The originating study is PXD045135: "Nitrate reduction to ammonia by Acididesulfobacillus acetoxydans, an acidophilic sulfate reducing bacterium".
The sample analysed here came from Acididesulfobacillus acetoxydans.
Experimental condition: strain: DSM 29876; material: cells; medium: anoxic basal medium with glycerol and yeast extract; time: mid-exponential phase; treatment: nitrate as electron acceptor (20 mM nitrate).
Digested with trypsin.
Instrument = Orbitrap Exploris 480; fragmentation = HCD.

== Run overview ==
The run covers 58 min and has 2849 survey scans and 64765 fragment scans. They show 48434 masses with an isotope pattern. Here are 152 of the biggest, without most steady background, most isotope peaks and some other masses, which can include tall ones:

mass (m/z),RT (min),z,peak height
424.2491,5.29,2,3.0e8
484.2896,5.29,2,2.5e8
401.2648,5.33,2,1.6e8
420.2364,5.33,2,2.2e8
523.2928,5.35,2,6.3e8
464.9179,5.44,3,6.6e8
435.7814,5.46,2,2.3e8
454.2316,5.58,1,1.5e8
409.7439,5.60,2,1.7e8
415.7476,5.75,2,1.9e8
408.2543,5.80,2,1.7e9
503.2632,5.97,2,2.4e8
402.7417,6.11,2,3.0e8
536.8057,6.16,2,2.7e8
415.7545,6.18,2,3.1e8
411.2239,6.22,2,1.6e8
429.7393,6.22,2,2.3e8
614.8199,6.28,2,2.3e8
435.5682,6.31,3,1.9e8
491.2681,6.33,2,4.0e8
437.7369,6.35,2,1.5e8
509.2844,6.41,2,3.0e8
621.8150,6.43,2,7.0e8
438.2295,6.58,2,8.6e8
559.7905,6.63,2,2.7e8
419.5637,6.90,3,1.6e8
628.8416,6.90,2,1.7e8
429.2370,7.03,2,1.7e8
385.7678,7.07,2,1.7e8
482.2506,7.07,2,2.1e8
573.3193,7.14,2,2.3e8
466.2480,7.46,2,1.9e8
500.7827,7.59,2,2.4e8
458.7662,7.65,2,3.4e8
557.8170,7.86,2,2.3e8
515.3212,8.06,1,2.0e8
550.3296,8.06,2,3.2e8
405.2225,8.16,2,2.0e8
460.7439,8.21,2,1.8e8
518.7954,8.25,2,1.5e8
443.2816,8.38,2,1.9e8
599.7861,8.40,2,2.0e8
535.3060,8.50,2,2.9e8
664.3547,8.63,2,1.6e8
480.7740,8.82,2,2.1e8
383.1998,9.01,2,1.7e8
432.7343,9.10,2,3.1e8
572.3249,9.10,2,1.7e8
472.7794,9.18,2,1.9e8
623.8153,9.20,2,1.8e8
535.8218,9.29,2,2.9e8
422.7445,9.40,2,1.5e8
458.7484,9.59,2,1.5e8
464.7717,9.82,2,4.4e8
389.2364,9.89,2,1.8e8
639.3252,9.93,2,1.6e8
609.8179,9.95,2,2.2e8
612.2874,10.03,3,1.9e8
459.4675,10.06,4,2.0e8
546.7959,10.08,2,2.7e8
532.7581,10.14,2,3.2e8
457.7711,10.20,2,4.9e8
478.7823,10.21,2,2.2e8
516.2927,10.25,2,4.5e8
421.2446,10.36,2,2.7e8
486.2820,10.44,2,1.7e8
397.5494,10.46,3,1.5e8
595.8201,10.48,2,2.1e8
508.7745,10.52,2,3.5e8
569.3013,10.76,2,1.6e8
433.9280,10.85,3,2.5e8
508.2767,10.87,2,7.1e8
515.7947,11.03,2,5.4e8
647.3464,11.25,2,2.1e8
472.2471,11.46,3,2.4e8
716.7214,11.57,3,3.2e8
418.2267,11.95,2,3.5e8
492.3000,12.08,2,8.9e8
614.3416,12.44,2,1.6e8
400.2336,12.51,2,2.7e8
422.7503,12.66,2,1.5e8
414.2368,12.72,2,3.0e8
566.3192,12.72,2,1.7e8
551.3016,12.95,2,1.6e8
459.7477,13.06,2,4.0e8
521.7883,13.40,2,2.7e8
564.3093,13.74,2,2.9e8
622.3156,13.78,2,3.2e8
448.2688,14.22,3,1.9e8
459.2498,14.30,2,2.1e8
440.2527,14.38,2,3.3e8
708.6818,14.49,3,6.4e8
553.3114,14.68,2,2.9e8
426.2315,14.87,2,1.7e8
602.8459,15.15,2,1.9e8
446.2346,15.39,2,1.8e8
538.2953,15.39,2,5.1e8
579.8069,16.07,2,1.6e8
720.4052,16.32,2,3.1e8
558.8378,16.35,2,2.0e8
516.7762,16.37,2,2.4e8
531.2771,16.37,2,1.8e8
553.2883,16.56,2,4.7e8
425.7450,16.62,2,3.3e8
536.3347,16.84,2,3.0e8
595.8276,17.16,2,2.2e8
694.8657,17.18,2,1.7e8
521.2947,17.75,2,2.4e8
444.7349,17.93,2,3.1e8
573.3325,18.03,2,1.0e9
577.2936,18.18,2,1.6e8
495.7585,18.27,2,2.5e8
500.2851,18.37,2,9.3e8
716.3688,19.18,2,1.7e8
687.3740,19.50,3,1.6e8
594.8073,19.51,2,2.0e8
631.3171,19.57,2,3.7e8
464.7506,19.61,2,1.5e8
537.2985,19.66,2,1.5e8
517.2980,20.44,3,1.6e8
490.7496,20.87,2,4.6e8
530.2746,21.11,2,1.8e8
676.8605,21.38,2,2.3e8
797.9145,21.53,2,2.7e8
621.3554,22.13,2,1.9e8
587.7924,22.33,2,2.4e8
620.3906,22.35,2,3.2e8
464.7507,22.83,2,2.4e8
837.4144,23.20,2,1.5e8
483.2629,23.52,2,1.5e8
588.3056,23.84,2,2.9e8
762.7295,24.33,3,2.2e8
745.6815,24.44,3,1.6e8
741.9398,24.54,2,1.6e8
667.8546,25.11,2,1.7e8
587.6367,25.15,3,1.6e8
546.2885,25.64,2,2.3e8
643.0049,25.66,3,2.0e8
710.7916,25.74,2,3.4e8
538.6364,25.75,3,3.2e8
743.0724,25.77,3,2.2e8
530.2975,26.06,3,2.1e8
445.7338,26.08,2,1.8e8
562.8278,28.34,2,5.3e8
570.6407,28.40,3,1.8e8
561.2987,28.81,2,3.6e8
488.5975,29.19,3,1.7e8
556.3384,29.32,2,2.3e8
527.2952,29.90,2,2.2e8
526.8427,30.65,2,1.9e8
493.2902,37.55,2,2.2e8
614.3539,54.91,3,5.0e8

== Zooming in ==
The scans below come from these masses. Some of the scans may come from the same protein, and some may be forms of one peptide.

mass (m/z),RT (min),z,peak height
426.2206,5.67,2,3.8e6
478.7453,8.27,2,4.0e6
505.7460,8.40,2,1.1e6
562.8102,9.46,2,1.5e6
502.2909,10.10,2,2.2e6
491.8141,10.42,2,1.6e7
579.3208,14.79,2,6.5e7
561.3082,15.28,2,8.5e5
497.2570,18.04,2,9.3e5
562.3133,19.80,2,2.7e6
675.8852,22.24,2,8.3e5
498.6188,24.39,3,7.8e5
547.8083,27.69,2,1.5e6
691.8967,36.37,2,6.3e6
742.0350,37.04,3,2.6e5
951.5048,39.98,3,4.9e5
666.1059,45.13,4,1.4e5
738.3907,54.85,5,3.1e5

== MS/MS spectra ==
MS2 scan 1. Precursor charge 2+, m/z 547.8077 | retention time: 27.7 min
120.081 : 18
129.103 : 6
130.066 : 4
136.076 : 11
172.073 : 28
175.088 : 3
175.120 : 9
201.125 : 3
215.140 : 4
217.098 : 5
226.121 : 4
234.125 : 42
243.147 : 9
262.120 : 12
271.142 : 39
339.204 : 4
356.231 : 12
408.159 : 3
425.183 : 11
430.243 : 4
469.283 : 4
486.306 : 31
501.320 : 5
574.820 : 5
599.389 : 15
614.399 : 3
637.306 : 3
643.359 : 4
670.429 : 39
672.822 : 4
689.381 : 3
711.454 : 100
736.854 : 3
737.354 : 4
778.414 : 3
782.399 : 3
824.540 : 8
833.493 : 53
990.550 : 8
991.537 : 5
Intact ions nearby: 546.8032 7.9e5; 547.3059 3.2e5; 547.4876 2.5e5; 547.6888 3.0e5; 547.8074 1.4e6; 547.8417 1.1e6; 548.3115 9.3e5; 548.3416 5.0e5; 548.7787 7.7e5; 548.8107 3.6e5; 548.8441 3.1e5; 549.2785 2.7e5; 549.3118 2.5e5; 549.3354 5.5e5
Peak assignments: [(175.120, "y_1"), (486.306, "y_4"), (599.389, "y_5"), (670.429, "y_6"), (833.493, "y_7"), (262.120, "b_2"), (425.183, "b_3"), (469.283, "y_4-NH3"), (408.159, "b_3-NH3"), (234.125, "a_2"), (215.140, "internal-IT"), (120.081, "imm F"), (136.076, "imm Y")]
Top candidate: NFYALPITR (confidence 99%)
Protein: 2-oxoacid:ferredoxin oxidoreductase, gamma subunit (DEACI_2107, A0A8S0X589)
Probably mixed in: GNVIPIVNLR, charge 2, m/z 547.84; its peaks: b_2 172.073, b_3 271.142, y_4 501.320, y_5 614.399, y_6 711.454, y_7 824.540

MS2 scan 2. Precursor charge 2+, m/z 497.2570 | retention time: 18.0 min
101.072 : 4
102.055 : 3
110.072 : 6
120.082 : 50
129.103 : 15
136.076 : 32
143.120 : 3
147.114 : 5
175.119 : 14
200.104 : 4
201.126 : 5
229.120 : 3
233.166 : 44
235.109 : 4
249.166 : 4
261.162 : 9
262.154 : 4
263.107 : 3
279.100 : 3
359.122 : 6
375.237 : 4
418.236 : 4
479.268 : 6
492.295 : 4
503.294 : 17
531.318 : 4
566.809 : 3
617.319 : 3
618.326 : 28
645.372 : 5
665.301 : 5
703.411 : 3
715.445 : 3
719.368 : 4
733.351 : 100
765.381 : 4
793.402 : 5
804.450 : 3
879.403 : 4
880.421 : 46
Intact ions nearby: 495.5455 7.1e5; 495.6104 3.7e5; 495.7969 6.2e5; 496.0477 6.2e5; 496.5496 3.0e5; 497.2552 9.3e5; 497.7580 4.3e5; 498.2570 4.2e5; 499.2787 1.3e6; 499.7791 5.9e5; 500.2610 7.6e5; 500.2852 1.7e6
Peak assignments: [(175.119, "y_1"), (262.154, "y_2"), (375.237, "y_3"), (503.294, "y_4"), (618.326, "y_5"), (733.351, "y_6"), (880.421, "y_7"), (261.162, "b_2"), (233.166, "a_2"), (201.126, "internal-IS"), (359.122, "internal-DDQ"), (101.072, "imm Q"), (120.082, "imm F")]
Top candidate: LFDDQISR (confidence 99%)
Protein: DUF4391 domain-containing protein (DEACI_1509, A0A8S0XB74)

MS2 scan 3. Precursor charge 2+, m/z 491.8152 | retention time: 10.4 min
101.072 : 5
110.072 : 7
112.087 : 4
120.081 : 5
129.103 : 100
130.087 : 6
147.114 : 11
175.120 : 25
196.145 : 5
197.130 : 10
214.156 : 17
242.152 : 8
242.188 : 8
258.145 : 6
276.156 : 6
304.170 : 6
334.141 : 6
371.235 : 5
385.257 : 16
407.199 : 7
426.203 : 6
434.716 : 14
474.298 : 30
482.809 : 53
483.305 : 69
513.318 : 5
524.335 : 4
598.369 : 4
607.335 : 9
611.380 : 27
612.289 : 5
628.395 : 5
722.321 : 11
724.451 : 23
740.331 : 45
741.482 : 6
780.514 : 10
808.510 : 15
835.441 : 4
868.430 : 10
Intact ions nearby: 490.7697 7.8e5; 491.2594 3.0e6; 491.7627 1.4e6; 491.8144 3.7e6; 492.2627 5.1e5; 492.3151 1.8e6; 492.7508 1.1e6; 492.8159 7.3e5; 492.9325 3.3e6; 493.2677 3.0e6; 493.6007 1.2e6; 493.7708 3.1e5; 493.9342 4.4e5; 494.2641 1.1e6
Peak assignments: [(175.120, "y_1"), (385.257, "y_3"), (628.395, "y_5"), (741.482, "y_6"), (371.235, "y_6^2"), (242.152, "b_2"), (598.369, "b_5"), (808.510, "b_7"), (524.335, "y_4-NH3"), (724.451, "y_6-NH3"), (101.072, "a_1"), (214.156, "a_2"), (780.514, "a_7"), (482.809, "p-H2O^2"), (483.305, "p-NH3^2"), (112.087, "imm R-NH3")]
Top candidate: QLISRPLR (confidence 98%)
Protein: Metallo-beta-lactamase super protein (DEACI_2595, A0A8S0WPH6)

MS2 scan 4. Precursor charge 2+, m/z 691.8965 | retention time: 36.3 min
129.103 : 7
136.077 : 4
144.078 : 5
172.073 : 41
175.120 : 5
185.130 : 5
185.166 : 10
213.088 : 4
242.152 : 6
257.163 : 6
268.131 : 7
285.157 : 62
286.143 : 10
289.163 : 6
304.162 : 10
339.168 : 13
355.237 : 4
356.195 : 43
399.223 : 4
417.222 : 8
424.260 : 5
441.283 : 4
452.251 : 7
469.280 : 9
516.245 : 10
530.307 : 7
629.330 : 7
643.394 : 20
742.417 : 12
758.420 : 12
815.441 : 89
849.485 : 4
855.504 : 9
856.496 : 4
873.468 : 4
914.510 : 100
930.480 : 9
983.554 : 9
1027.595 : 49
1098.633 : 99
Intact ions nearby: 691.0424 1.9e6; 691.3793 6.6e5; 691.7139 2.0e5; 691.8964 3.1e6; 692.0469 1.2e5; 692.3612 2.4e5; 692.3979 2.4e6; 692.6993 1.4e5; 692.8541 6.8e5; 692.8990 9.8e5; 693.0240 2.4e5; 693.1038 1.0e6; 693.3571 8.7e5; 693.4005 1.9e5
Peak assignments: [(175.120, "y_1"), (289.163, "y_3"), (417.222, "y_4"), (530.307, "y_5"), (643.394, "y_6"), (758.420, "y_7"), (815.441, "y_8"), (914.510, "y_9"), (1027.595, "y_10"), (1098.633, "y_11"), (172.073, "b_2"), (285.157, "b_3"), (356.195, "b_4"), (469.280, "b_5"), (399.223, "y_8-H2O^2"), (268.131, "b_3-NH3"), (339.168, "b_4-NH3"), (452.251, "b_5-NH3"), (144.078, "a_2"), (257.163, "a_3"), (441.283, "a_5"), (185.130, "internal-IA"), (242.152, "internal-LQ"), (355.237, "internal-LLQ")]
Top candidate: NGIAIVGDLLQGGR (confidence 99%)
Protein: Metallo-beta-lactamase super protein (DEACI_2595, A0A8S0WPH6)
Probably mixed in: ADVIQILLPDER, charge 2, m/z 691.39; its peaks: b_3 286.143, y_2 304.162, y_4 516.245, y_5 629.330, y_6 742.417, y_8 983.554

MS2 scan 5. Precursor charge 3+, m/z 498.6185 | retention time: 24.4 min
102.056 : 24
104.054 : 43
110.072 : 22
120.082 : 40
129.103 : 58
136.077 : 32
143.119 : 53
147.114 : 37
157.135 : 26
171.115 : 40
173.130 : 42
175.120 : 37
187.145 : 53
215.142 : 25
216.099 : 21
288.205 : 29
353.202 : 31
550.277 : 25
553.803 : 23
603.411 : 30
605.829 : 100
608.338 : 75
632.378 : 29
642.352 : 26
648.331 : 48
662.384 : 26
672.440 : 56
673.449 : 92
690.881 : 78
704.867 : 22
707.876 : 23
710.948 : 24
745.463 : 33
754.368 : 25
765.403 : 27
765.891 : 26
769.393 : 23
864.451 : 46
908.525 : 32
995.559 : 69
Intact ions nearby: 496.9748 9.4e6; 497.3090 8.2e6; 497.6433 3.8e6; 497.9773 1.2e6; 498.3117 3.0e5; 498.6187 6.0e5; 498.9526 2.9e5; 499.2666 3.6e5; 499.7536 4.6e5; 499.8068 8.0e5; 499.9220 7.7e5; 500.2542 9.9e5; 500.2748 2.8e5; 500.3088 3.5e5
Peak assignments: [(147.114, "y_1"), (632.378, "y_5"), (745.463, "y_6"), (908.525, "y_7"), (995.559, "y_8"), (605.829, "y_10^2"), (690.881, "y_12^2"), (171.115, "b_2"), (129.103, "y_1-H2O"), (553.803, "y_9-NH3^2"), (143.119, "a_2"), (102.056, "imm E"), (136.077, "imm Y")]
Top candidate: LGISQSYISRLEK (confidence 99%)
Protein: RNA polymerase sigma factor (DEACI_0181, A0A8S0X6Y0)

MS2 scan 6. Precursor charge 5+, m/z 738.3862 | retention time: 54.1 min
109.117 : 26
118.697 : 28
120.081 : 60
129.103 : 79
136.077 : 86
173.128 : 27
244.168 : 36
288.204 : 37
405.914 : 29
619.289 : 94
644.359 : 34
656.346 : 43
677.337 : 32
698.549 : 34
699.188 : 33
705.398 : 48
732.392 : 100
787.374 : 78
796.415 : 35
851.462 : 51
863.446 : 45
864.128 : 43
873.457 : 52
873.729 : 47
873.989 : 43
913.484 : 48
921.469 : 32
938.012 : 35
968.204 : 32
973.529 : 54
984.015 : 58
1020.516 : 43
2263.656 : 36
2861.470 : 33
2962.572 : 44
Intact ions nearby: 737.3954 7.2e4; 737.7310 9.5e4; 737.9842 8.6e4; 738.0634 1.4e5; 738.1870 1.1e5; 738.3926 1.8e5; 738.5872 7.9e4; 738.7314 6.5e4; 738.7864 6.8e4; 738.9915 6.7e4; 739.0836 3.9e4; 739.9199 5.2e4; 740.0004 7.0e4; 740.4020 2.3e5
Peak assignments: none
Top candidate: none found

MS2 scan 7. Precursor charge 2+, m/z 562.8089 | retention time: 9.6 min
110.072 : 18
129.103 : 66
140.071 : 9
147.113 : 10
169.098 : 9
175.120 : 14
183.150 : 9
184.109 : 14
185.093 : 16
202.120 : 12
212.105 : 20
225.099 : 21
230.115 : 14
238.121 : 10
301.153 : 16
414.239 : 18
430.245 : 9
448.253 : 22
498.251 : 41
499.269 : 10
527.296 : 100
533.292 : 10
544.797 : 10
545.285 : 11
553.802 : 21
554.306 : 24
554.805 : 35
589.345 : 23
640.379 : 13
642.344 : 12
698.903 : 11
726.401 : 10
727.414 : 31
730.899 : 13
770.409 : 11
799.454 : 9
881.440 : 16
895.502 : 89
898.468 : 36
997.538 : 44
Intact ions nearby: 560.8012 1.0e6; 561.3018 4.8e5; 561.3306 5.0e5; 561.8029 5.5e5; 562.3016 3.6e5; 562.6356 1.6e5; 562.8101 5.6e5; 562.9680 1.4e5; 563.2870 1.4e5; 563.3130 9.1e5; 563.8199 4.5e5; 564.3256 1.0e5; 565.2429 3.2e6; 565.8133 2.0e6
Peak assignments: [(175.120, "y_1"), (430.245, "y_4"), (527.296, "y_5"), (640.379, "y_6"), (727.414, "y_7"), (895.502, "y_9"), (448.253, "y_9^2"), (230.115, "b_2"), (212.105, "b_2-H2O"), (202.120, "a_2"), (553.802, "p-H2O^2"), (554.306, "p-H2O^2 iso1")]
Top candidate: QTPASLPPASR (confidence 99%)
Protein: Prokaryotic signal transducing protein (DEACI_2494, A0A8S0Y397)

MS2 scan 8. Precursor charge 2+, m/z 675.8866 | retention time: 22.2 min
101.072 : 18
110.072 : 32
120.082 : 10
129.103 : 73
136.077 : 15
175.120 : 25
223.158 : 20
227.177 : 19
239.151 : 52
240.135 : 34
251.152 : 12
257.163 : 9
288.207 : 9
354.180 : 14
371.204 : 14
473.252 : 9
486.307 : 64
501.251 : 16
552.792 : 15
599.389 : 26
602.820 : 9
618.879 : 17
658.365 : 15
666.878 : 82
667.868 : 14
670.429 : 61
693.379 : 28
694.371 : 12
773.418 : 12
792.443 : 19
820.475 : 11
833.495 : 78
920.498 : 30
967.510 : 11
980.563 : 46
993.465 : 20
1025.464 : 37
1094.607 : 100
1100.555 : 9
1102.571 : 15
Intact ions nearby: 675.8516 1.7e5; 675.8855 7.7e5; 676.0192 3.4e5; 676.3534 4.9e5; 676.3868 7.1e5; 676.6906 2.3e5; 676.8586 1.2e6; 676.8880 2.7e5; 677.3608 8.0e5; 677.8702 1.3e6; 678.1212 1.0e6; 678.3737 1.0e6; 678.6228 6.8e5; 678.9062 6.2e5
Relative to scan 1, the neutral mass is about 256.16 Da heavier. Shared peaks include scan 1's y_1, y_4, y_5, y_6 and y_7.
Peak assignments: [(175.120, "y_1"), (486.307, "y_4"), (599.389, "y_5"), (670.429, "y_6"), (833.495, "y_7"), (980.563, "y_8"), (1094.607, "y_9"), (257.163, "b_2"), (371.204, "b_3"), (239.151, "b_2-H2O"), (240.135, "b_2-NH3"), (354.180, "b_3-NH3"), (501.251, "b_4-NH3"), (473.252, "b_8-NH3^2"), (101.072, "a_1"), (666.878, "p-H2O^2"), (120.082, "imm F"), (136.077, "imm Y")]
Top candidate: QKNFYALPITR (confidence 99%)
Protein: 2-oxoacid:ferredoxin oxidoreductase, gamma subunit (DEACI_2107, A0A8S0X589)

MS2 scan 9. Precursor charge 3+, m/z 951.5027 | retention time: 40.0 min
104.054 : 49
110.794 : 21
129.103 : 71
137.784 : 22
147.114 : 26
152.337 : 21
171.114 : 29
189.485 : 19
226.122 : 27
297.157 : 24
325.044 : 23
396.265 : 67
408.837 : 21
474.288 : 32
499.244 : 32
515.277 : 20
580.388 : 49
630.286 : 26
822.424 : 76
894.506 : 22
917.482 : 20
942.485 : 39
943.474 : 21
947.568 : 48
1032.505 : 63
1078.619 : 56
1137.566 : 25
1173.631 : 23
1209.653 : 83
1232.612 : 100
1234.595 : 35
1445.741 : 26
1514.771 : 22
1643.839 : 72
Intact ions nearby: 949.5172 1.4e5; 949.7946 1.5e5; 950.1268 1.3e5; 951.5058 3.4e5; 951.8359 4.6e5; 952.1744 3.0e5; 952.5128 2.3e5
Peak assignments: [(147.114, "y_1"), (917.482, "y_7"), (1032.505, "y_8"), (1232.612, "y_10"), (1445.741, "y_13"), (1643.839, "y_15"), (822.424, "y_15^2"), (580.388, "b_6"), (947.568, "b_10"), (474.288, "b_10^2"), (1078.619, "b_11"), (1209.653, "b_12"), (129.103, "y_1-H2O"), (226.122, "internal-PQ"), (297.157, "internal-PQA"), (396.265, "internal-IKGP"), (104.054, "imm M")]
Top candidate: AIKGPIPQAAMMPTGGVSLDNVEEWIK (confidence 90%)
Protein: 2-dehydro-3-deoxy-phosphogluconate aldolase (DEACI_0491, A0A8S0X7E2)

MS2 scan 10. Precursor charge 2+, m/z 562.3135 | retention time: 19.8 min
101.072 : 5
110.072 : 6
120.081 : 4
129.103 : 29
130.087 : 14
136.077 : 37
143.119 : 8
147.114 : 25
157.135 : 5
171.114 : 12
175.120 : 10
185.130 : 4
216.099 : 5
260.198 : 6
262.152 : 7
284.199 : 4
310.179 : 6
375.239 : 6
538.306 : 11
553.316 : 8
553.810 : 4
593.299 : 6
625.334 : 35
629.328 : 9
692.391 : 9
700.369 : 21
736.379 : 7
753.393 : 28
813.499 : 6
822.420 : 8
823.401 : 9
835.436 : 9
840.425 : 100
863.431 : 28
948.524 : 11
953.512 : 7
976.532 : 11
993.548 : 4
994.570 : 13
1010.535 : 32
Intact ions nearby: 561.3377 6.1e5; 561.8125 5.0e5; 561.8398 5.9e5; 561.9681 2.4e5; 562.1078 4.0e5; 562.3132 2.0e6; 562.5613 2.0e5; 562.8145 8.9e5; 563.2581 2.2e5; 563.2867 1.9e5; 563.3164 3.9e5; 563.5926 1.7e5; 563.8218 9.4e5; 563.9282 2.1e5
Relative to scan 5, this peptide measures about 370.22 Da lighter. Shared peaks include that scan's b_2. Shifted by that mass: scan 5's y_5 to 262.152 (y_2 here), y_6 to 375.239 (y_3 here), y_7 to 538.306 (y_4 here), y_8 to 625.334 (y_5 here).
Peak assignments: [(175.120, "y_1"), (262.152, "y_2"), (375.239, "y_3"), (538.306, "y_4"), (625.334, "y_5"), (753.393, "y_6"), (840.425, "y_7"), (953.512, "y_8"), (1010.535, "y_9"), (171.114, "b_2"), (284.199, "b_3"), (822.420, "y_7-H2O"), (823.401, "y_7-NH3"), (143.119, "a_2"), (216.099, "internal-SQ"), (101.072, "imm Q"), (136.077, "imm Y")]
Top candidate: LGISQSYISR (confidence 99%)
Protein: RNA polymerase sigma factor (DEACI_0181, A0A8S0X6Y0)

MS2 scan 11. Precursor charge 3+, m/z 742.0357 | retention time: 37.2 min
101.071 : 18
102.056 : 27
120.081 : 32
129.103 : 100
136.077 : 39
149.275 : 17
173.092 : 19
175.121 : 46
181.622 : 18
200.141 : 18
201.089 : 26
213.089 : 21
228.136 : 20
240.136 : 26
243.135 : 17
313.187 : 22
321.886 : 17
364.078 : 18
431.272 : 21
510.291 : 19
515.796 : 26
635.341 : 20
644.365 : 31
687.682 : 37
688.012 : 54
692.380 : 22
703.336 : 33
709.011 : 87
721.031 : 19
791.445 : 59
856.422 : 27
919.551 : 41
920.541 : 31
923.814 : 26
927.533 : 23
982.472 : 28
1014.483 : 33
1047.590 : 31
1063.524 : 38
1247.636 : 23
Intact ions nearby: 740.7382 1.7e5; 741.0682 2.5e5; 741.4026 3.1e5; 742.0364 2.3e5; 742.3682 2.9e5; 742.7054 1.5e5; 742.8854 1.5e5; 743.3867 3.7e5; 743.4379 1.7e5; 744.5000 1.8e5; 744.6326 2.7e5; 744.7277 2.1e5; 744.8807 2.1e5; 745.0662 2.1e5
Peak assignments: [(175.121, "y_1"), (644.365, "y_5"), (791.445, "y_6"), (919.551, "y_7"), (1047.590, "y_8"), (856.422, "y_14^2"), (1014.483, "y_17^2"), (709.011, "y_18^3"), (515.796, "y_8-NH3^2"), (101.071, "imm Q"), (102.056, "imm E"), (120.081, "imm F")]
Top candidate: VPDNSDMM[Oxidation]TAVQKFENLLR (confidence 45%); or VPDNSDM[Oxidation]MTAVQKFENLLR (confidence 40%)
Protein: Periplasmic binding protein domain (DEACI_1349, A0A8S0WXK9)

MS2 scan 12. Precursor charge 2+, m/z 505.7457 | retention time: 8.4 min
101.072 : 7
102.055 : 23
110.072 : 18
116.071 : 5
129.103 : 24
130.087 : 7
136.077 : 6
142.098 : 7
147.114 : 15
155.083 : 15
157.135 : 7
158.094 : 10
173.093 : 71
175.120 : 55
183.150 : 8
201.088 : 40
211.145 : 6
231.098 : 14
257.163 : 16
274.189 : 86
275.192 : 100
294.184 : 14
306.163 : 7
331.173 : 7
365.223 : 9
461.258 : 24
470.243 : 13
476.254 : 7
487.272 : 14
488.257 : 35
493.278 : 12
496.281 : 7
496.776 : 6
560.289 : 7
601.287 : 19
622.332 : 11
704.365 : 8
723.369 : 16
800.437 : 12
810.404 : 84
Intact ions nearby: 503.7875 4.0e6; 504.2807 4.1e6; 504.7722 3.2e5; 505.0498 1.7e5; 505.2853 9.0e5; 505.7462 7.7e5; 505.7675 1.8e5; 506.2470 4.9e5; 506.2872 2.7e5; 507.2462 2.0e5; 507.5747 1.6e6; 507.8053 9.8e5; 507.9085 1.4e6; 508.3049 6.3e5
Peak assignments: [(147.114, "y_1"), (294.184, "y_2"), (365.223, "y_3"), (493.278, "y_4"), (723.369, "y_6"), (810.404, "y_7"), (201.088, "b_2"), (129.103, "y_1-H2O"), (130.087, "y_1-NH3"), (476.254, "y_4-NH3"), (173.093, "a_2"), (101.072, "imm Q"), (102.055, "imm E")]
Top candidate: AESTEQAFK (confidence 99%)
Protein: 2-dehydro-3-deoxy-phosphogluconate aldolase (DEACI_0491, A0A8S0X7E2)

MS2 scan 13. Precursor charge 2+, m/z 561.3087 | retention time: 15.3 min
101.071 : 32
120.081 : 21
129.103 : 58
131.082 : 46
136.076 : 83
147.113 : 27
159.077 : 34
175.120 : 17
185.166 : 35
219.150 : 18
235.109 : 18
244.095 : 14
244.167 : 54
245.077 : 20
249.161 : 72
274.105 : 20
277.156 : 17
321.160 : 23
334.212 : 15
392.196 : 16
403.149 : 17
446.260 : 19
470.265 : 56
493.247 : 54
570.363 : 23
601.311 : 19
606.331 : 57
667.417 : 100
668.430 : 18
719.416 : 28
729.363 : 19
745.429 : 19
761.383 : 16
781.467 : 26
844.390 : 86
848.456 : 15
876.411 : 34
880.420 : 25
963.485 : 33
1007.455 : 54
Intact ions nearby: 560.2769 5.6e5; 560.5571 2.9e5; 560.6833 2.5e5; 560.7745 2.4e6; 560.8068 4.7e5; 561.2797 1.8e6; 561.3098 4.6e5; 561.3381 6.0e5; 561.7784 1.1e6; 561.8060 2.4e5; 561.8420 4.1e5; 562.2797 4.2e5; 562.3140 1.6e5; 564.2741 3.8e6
Peak assignments: [(175.120, "y_1"), (880.420, "y_7"), (729.363, "b_6-H2O"), (101.071, "imm Q"), (120.081, "imm F")]
Top candidate: KLFDDQISR (confidence 70%)
Protein: DUF4391 domain-containing protein (DEACI_1509, A0A8S0XB74), if the peptide is right

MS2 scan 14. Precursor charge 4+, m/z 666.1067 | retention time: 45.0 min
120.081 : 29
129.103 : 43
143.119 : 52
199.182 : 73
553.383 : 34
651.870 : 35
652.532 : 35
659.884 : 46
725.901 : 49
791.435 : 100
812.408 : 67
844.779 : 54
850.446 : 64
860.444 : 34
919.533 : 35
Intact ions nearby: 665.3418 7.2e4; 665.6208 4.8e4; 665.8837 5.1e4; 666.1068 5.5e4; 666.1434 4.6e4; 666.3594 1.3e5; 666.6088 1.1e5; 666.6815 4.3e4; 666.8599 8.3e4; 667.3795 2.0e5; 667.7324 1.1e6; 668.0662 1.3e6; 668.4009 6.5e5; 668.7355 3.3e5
Peak assignments: [(791.435, "y_6"), (919.533, "y_7"), (659.884, "y_11^2"), (812.408, "y_21^3"), (553.383, "b_5"), (199.182, "a_2"), (120.081, "imm F")]
Top candidate: ILARVPDNSDMMTAVQKFENLLR (confidence 60%)
Protein: Periplasmic binding protein domain (DEACI_1349, A0A8S0WXK9), if the peptide is right

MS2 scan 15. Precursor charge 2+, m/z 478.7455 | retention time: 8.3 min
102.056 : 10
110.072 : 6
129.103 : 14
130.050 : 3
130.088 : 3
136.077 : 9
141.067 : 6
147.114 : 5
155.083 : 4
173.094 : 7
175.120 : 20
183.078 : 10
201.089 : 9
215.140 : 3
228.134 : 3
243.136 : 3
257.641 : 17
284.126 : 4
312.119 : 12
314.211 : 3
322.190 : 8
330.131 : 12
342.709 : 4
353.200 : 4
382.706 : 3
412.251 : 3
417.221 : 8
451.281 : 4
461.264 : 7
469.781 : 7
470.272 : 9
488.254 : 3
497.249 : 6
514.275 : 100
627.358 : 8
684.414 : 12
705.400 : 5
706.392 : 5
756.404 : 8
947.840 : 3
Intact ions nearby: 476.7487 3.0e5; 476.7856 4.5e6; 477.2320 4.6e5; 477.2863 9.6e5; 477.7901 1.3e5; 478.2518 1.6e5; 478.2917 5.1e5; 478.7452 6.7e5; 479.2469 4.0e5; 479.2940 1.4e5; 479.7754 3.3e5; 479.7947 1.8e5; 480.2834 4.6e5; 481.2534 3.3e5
Peak assignments: [(175.120, "y_1"), (417.221, "y_4"), (514.275, "y_5"), (257.641, "y_5^2"), (627.358, "y_6"), (756.404, "y_7"), (201.089, "b_2"), (330.131, "b_3"), (497.249, "y_5-NH3"), (183.078, "b_2-H2O"), (312.119, "b_3-H2O"), (102.056, "a_1"), (173.094, "a_2"), (215.140, "internal-EL-CO"), (243.136, "internal-EL")]
Top candidate: EAELPAGNR (confidence 99%)
Protein: 2-oxoacid:ferredoxin oxidoreductase, gamma subunit (DEACI_2107, A0A8S0X589)

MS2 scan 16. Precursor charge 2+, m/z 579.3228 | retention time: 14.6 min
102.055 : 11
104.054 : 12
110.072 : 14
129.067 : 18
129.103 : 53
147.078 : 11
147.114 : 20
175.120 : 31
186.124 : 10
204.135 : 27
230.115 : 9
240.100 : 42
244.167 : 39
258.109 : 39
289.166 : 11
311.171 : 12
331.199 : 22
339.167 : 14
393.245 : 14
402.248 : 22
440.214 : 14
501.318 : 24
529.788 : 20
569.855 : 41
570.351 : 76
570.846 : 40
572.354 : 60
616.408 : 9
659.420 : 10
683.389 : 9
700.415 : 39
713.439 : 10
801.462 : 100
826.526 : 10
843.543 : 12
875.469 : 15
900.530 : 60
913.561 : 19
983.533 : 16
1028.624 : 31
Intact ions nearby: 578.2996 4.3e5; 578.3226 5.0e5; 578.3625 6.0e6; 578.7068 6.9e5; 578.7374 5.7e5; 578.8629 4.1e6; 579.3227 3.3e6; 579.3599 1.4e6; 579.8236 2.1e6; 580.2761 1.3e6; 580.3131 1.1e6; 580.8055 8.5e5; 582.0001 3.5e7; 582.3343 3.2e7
Peak assignments: [(175.120, "y_1"), (289.166, "y_2"), (402.248, "y_3"), (501.318, "y_4"), (572.354, "y_5"), (700.415, "y_6"), (801.462, "y_7"), (900.530, "y_8"), (258.109, "b_2"), (683.389, "y_6-NH3"), (240.100, "b_2-H2O"), (339.167, "b_3-H2O"), (440.214, "b_4-H2O"), (102.055, "a_1"), (230.115, "a_2")]
Top candidate: EQVTQAVLNR (confidence 99%)
Protein: 2-oxoacid:ferredoxin oxidoreductase, gamma subunit (DEACI_2107, A0A8S0X589)

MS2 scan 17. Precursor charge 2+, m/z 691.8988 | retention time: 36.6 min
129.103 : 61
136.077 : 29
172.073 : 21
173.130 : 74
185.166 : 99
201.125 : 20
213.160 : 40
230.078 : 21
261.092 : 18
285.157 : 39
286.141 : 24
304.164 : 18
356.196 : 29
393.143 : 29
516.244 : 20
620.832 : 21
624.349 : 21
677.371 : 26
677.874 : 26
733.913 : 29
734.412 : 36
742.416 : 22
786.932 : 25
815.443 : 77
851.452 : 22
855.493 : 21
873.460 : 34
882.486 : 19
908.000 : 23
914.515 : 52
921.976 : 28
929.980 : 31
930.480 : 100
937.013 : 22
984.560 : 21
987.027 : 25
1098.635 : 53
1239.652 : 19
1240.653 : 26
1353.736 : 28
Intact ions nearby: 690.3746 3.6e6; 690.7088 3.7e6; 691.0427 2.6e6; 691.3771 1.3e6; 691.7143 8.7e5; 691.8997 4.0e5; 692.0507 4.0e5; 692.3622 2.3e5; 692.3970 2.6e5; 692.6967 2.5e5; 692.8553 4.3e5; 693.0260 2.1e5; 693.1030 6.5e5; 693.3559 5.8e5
Same precursor as scan 4 and at about the same time. The peaks in common include scan 4's b_2, b_3, b_4, y_8, y_9 and y_11.
Peak assignments: [(815.443, "y_8"), (914.515, "y_9"), (1098.635, "y_11"), (172.073, "b_2"), (285.157, "b_3"), (356.196, "b_4"), (286.141, "internal-GDL")]
Top candidate: NGIAIVGDLLQGGR (confidence 90%)
Protein: Metallo-beta-lactamase super protein (DEACI_2595, A0A8S0WPH6)

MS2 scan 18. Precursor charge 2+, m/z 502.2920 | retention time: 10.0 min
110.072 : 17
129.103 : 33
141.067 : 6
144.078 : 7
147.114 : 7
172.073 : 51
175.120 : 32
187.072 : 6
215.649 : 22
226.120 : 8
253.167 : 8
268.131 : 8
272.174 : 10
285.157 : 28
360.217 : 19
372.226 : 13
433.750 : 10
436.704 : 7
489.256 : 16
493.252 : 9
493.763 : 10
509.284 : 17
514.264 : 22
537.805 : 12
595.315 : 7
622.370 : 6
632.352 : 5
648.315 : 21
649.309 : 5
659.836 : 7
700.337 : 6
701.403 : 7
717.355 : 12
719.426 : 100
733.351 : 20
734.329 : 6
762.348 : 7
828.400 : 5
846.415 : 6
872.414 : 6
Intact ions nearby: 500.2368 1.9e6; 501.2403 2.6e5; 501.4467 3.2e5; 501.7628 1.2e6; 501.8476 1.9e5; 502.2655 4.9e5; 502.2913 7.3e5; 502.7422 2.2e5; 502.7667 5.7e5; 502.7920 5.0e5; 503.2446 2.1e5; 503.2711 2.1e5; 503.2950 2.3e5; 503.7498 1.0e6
Peak assignments: [(147.114, "y_1"), (372.226, "y_4"), (509.284, "y_5"), (622.370, "y_6"), (719.426, "y_7"), (360.217, "y_7^2"), (172.073, "b_2"), (285.157, "b_3"), (632.352, "b_6"), (129.103, "y_1-H2O"), (268.131, "b_3-NH3"), (144.078, "a_2"), (226.120, "internal-GPA"), (110.072, "imm H")]
Top candidate: NGLPLHGPAK (confidence 99%)
Protein: Prokaryotic signal transducing protein (DEACI_2494, A0A8S0Y397)

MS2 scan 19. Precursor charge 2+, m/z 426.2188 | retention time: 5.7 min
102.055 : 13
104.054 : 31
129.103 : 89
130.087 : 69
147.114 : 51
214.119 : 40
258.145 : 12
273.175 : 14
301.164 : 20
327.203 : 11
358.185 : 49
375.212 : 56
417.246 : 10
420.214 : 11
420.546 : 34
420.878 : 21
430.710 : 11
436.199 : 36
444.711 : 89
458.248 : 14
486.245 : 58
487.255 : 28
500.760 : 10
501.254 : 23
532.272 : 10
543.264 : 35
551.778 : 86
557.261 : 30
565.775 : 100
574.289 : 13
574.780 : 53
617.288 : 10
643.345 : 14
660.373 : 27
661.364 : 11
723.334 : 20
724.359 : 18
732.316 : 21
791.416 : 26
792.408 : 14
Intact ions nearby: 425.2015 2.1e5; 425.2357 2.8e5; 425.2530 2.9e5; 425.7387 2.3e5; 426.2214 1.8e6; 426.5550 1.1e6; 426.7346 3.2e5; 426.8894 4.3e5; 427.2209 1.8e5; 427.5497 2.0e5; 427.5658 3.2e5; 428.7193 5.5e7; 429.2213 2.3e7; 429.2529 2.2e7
Peak assignments: [(147.114, "y_1"), (723.334, "y_7"), (129.103, "y_1-H2O"), (130.087, "y_1-NH3")]
Top candidate: KGFDDAAK (confidence 90%)
Protein: Periplasmic binding protein domain (DEACI_1349, A0A8S0WXK9)

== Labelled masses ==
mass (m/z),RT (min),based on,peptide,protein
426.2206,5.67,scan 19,KGFDDAAK,Periplasmic binding protein domain (A0A8S0WXK9)
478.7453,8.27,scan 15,EAELPAGNR,"2-oxoacid:ferredoxin oxidoreductase, gamma subunit (A0A8S0X589)"
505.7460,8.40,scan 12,AESTEQAFK,2-dehydro-3-deoxy-phosphogluconate aldolase (A0A8S0X7E2)
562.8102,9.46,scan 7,QTPASLPPASR,Prokaryotic signal transducing protein (A0A8S0Y397)
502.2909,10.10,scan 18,NGLPLHGPAK,Prokaryotic signal transducing protein (A0A8S0Y397)
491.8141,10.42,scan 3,QLISRPLR,Metallo-beta-lactamase super protein (A0A8S0WPH6)
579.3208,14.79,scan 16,EQVTQAVLNR,"2-oxoacid:ferredoxin oxidoreductase, gamma subunit (A0A8S0X589)"
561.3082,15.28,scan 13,KLFDDQISR (uncertain),"DUF4391 domain-containing protein (A0A8S0XB74), if the peptide is right"
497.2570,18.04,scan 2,LFDDQISR,DUF4391 domain-containing protein (A0A8S0XB74)
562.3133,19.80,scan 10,LGISQSYISR,RNA polymerase sigma factor (A0A8S0X6Y0)
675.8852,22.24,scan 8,QKNFYALPITR,"2-oxoacid:ferredoxin oxidoreductase, gamma subunit (A0A8S0X589)"
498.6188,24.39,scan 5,LGISQSYISRLEK,RNA polymerase sigma factor (A0A8S0X6Y0)
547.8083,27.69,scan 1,NFYALPITR,"2-oxoacid:ferredoxin oxidoreductase, gamma subunit (A0A8S0X589)"
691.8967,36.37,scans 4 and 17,NGIAIVGDLLQGGR,Metallo-beta-lactamase super protein (A0A8S0WPH6)
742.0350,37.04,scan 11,VPDNSDMM[Oxidation]TAVQKFENLLR (site uncertain),Periplasmic binding protein domain (A0A8S0WXK9)
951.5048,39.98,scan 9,AIKGPIPQAAMMPTGGVSLDNVEEWIK,2-dehydro-3-deoxy-phosphogluconate aldolase (A0A8S0X7E2)
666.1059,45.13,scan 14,ILARVPDNSDMMTAVQKFENLLR (uncertain),"Periplasmic binding protein domain (A0A8S0WXK9), if the peptide is right"
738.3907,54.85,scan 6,unknown,-

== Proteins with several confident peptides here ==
- Scans 1, 8, 15 and 16: 4 peptides of 2-oxoacid:ferredoxin oxidoreductase, gamma subunit (DEACI_2107, A0A8S0X589). These scans cover residues 106-116, 146-155 and 177-185 of its 188 residues.
- Scans 3, 4 and 17: 2 peptides of Metallo-beta-lactamase super protein (DEACI_2595, A0A8S0WPH6). These scans cover residues 149-162 and 183-190 of its 214 residues.
- Scans 5 and 10: 2 peptides of RNA polymerase sigma factor (DEACI_0181, A0A8S0X6Y0). These scans cover residues 220-232 of its 246 residues.
- Scans 7 and 18: 2 peptides of Prokaryotic signal transducing protein (DEACI_2494, A0A8S0Y397). These scans cover residues 150-159 and 166-176 of its 209 residues.
- Scans 9 and 12: 2 peptides of 2-dehydro-3-deoxy-phosphogluconate aldolase (DEACI_0491, A0A8S0X7E2). These scans cover residues 22-30 and 148-174 of its 215 residues.
- Scans 11 and 19: 2 peptides of Periplasmic binding protein domain (DEACI_1349, A0A8S0WXK9). These scans cover residues 59-66 and 201-219 of its 330 residues. Scan 14 may belong here too.